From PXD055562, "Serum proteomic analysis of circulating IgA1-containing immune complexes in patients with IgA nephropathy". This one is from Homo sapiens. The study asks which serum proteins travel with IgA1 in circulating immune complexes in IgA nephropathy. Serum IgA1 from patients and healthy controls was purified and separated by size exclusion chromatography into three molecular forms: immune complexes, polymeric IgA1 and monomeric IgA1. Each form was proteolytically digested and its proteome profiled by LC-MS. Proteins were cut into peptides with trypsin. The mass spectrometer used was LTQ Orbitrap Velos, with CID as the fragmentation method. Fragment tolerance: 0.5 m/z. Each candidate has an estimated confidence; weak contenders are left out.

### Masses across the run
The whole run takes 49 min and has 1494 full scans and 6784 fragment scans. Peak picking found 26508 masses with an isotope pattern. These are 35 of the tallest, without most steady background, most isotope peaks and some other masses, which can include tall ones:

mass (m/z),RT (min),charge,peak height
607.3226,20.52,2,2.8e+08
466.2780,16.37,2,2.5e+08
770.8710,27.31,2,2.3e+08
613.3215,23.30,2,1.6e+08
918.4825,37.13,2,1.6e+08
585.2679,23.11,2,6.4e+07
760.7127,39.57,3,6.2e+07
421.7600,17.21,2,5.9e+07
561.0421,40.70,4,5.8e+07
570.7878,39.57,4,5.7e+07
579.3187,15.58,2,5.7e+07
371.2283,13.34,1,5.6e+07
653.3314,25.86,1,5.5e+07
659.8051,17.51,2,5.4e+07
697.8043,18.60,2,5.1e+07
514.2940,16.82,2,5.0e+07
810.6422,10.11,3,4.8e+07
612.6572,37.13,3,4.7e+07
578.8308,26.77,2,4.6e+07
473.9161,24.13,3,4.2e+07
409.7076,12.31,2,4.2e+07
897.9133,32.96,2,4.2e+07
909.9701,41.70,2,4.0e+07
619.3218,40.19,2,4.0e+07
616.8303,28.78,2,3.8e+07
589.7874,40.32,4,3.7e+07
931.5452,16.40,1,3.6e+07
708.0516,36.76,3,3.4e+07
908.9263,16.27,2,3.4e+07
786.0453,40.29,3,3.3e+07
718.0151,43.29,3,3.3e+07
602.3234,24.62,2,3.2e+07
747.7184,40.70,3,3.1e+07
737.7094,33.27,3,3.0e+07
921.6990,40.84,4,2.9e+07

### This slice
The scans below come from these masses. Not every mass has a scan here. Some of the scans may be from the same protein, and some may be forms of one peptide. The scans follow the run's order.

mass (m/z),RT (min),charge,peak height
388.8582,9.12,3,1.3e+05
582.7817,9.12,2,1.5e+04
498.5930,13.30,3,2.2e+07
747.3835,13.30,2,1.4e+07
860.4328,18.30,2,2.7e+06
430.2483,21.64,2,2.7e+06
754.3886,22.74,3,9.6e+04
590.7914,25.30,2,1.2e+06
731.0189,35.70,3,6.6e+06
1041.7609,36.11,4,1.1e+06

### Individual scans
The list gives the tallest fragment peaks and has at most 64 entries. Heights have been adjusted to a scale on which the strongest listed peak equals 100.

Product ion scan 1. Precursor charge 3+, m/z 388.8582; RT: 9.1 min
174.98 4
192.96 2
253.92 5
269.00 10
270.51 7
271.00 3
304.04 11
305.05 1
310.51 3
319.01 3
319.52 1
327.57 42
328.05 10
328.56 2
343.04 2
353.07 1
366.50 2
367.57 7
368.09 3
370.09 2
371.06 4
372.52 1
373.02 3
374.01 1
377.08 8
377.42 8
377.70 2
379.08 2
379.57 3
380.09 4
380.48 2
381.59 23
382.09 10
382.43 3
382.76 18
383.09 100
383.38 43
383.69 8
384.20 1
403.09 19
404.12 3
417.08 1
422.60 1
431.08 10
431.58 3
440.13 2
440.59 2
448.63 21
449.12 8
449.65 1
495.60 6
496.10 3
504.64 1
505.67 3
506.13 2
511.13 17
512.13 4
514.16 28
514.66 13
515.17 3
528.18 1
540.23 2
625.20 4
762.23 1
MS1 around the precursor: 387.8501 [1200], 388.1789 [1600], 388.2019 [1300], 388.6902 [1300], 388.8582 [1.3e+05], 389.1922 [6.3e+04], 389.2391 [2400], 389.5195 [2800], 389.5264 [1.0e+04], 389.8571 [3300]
Fragment matches: y_1 +R at 174.98; y_2 +E at 304.04; y_3 +V at 403.09; y_4 +H at 540.23; y_4²⁺ at 270.51; y_5²⁺ +N at 327.57; y_7²⁺ +LE at 448.63; y_8²⁺ +M at 514.16; b_2 +HM at 269.00; b_3 +L at 382.09; b_4 +E at 511.13; b_5 +N at 625.20; b_6 +H at 762.23; b_6²⁺ at 381.59; b_7²⁺ +V at 431.08; b_8²⁺ +E at 495.60; prec-H2O³⁺ at 383.09; y_3 iso1 at 404.12; b_4 iso1 at 512.13
Suggested sequence: HMLENHVER
Estimated confidence: secure
From: Inter-alpha-trypsin inhibitor heavy chain H1 (ITIH1, P19827)

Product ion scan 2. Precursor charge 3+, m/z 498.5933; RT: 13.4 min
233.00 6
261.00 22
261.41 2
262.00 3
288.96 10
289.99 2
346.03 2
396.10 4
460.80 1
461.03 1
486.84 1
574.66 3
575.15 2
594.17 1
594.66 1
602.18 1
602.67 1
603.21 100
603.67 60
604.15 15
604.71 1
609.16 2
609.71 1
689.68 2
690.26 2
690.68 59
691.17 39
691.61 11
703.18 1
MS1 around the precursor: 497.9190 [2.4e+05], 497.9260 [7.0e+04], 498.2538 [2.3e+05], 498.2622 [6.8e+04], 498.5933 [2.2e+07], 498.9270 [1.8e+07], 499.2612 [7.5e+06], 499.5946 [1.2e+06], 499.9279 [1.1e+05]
Fragment matches: y_6 at 574.66; y_12²⁺ at 603.67
Suggested sequence: GKCVRTGCDGIIGSK
Estimated confidence: probable
From: A disintegrin and metalloproteinase with thrombospondin motifs 5 (ADAMTS5, Q9UNA0)

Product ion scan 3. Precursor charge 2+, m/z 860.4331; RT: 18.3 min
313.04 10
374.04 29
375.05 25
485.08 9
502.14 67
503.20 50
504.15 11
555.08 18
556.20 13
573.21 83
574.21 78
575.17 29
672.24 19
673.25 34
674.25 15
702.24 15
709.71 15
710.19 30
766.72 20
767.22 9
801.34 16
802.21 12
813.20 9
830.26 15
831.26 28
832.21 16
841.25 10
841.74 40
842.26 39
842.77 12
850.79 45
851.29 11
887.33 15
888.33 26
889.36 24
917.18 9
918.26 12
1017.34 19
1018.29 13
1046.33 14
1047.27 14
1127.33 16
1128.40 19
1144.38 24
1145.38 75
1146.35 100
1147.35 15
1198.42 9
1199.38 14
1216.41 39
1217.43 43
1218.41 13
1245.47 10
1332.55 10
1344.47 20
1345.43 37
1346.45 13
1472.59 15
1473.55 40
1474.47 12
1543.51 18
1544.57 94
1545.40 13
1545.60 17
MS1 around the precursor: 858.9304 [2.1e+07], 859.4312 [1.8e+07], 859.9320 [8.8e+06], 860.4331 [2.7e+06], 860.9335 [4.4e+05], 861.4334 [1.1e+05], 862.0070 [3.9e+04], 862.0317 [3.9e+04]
Fragment matches: y_5 at 575.17; y_10 at 1146.35; y_11 +A at 1217.43; y_14 +QAG at 1473.55; b_8 at 831.26; b_11 +DAQ at 1145.38; b_11²⁺ at 573.21; b_5-H2O at 485.08; b_8-H2O at 813.20; b_11-H2O at 1127.33; a_9 at 918.26; y_3 or b_3 at 375.05; y_13²⁺ or b_13²⁺ at 673.25; b_10 or y_9 at 1017.34; y_10-H2O or b_11-NH3 at 1128.40; b_13 or y_13 at 1345.43; prec-H2O²⁺ at 851.29; b_8 iso1 at 832.21; y_10 iso1 at 1147.35; y_11 iso1 at 1218.41; y_14 iso1 at 1474.47
Suggested sequence: M(ox)VQAGAEKDAQSISLR
Estimated confidence: probable
From: Isoform 4 of Poly(ADP-ribose) glycohydrolase (PARG, Q86W56-4)

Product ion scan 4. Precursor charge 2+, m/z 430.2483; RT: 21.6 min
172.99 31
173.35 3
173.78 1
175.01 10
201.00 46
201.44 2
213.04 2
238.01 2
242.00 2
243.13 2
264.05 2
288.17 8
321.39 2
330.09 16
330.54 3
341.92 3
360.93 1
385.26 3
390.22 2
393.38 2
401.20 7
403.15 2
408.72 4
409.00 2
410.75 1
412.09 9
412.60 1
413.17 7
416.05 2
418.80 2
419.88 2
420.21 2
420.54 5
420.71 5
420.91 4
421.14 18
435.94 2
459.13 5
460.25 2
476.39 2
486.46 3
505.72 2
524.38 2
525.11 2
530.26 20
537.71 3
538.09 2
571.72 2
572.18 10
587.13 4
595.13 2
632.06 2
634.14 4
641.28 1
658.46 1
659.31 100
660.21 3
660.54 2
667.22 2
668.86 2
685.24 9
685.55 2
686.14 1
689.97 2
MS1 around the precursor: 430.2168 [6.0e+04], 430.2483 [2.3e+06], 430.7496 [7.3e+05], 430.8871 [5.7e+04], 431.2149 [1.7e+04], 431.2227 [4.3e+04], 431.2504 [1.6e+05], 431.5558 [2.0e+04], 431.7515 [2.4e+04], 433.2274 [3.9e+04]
Fragment matches: y_1 +R at 175.01; y_2 +I at 288.17; y_4 +LE at 530.26; y_5 +E at 659.31; b_2 +SI at 201.00; b_3 +E at 330.09; b_5 +LE at 572.18; b_6 +I at 685.24; a_2 at 172.99; prec-H2O²⁺ at 421.14; y_5 iso1 at 660.21
Suggested sequence: SIELEIR
Estimated confidence: favoured
From: Protein phosphatase 1 regulatory subunit 26 (PPP1R26, Q5T8A7), if the peptide is right

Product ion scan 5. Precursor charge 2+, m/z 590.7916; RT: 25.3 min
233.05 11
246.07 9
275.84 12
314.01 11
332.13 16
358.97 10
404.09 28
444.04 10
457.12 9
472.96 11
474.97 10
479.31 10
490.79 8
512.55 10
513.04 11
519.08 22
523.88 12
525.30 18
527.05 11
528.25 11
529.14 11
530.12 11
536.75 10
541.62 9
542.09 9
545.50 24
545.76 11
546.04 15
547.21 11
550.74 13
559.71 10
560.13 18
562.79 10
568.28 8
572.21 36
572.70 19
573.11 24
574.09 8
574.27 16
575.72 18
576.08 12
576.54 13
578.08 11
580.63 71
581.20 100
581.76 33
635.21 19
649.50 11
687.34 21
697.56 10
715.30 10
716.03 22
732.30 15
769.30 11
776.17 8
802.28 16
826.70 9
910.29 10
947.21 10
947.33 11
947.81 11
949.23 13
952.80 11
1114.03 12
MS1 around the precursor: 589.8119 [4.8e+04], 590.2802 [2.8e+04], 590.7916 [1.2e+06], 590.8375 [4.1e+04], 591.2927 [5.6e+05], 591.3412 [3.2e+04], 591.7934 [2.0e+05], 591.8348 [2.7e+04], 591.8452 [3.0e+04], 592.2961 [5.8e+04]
Fragment matches: none made
Suggested sequence: none found

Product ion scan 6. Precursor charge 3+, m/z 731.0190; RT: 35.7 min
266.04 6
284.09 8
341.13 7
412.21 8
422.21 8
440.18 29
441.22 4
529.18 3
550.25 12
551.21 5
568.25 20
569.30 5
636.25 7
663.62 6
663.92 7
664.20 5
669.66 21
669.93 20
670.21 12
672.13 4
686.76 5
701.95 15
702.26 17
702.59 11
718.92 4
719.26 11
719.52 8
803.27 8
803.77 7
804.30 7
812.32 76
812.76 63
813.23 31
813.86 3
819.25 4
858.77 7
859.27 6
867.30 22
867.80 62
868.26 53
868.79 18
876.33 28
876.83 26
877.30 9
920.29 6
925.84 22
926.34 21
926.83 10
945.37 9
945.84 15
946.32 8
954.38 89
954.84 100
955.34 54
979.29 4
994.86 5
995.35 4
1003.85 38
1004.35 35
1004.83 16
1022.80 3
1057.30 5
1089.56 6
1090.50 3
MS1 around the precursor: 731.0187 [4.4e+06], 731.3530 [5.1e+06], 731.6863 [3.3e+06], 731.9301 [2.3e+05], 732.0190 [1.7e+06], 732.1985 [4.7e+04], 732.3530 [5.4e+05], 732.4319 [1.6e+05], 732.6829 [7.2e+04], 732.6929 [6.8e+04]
Fragment matches: y_6 at 672.13; y_7 +F at 819.25; y_8 +T at 920.29; y_9 +H at 1057.30; y_9²⁺ at 529.18; y_14²⁺ at 812.32; y_16²⁺ +VQ at 925.84; y_17²⁺ +G at 954.84; y_18²⁺ +V at 1003.85; y_18³⁺ at 669.93; y_19³⁺ +P at 702.26; b_3 +SPV at 284.09; b_4 +G at 341.13; b_5 +V at 440.18; b_6 +Q at 568.25; b_12²⁺ at 636.25; b_6-H2O at 550.25; a_5 at 412.21; y_15²⁺ or b_16-H2O²⁺ at 876.33; b_5 iso1 at 441.22; b_6 iso1 at 569.30
Suggested sequence: SPVGVQPILNEHTFC(triox)VGMSK
Estimated confidence: favoured
From: Haptoglobin-related protein (HPR, P00739), if the peptide is right

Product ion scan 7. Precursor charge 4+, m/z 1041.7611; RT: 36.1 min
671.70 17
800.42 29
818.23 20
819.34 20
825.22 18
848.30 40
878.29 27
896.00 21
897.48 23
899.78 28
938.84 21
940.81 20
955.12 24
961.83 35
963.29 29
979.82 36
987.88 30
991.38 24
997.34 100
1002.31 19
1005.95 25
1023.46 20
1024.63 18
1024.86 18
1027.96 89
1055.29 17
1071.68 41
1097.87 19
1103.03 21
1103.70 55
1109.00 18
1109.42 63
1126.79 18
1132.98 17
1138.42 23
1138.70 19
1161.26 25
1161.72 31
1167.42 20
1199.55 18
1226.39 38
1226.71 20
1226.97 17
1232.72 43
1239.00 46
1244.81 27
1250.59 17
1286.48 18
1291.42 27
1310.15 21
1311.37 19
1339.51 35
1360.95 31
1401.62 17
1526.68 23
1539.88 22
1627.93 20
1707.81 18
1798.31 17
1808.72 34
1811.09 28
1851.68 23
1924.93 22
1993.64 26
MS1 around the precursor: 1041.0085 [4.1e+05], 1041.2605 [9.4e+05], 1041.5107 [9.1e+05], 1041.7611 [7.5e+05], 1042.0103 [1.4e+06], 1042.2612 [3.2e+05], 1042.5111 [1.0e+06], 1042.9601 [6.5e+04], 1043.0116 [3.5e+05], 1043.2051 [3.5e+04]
Fragment matches: none made
Suggested sequence: none found

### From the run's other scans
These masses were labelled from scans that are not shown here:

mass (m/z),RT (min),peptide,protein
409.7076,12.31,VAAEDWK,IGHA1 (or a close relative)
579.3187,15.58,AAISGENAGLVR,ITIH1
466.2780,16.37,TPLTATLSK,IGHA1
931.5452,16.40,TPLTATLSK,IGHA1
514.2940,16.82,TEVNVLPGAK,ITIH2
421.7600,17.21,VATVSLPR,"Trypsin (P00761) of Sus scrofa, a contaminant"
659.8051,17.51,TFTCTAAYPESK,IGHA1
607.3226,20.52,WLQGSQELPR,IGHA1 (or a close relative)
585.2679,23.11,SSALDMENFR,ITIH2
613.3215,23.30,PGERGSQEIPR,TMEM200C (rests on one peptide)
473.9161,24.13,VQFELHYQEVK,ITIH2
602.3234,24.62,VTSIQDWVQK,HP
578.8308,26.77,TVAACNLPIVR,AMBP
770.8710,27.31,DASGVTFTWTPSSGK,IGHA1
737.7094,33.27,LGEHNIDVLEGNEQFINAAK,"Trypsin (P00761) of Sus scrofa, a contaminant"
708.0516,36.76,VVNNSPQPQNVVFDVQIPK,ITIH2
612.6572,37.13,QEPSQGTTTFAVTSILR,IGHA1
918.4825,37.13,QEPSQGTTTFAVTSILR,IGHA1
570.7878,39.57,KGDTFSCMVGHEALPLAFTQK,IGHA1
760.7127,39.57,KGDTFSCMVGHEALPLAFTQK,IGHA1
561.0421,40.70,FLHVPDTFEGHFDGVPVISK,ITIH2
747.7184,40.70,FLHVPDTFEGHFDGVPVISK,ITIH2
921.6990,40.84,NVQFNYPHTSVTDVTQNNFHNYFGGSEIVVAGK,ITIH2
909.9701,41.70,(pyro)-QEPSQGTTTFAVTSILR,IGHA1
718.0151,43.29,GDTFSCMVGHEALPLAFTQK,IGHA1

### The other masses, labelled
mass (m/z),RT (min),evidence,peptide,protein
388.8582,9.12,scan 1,HMLENHVER,ITIH1
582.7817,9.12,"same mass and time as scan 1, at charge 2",HMLENHVER,ITIH1
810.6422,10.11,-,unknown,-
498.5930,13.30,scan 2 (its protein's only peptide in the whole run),GKCVRTGCDGIIGSK,ADAMTS5 (rests on one peptide)
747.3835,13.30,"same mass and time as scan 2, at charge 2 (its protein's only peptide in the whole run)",GKCVRTGCDGIIGSK,ADAMTS5 (rests on one peptide)
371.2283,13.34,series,"probably a PEG-type polymer or detergent, one of a series 44.026 Da apart in neutral mass",-
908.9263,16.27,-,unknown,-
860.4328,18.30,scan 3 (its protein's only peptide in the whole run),M(ox)VQAGAEKDAQSISLR,PARG (rests on one peptide)
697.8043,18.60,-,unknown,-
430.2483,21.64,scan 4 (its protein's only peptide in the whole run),SIELEIR (uncertain),"PPP1R26, if the peptide is right (rests on one peptide)"
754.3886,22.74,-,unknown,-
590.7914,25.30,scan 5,unknown,-
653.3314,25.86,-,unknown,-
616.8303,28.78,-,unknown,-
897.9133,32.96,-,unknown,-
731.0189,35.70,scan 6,SPVGVQPILNEHTFC(triox)VGMSK (uncertain),"HPR, if the peptide is right"
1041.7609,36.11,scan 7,unknown,-
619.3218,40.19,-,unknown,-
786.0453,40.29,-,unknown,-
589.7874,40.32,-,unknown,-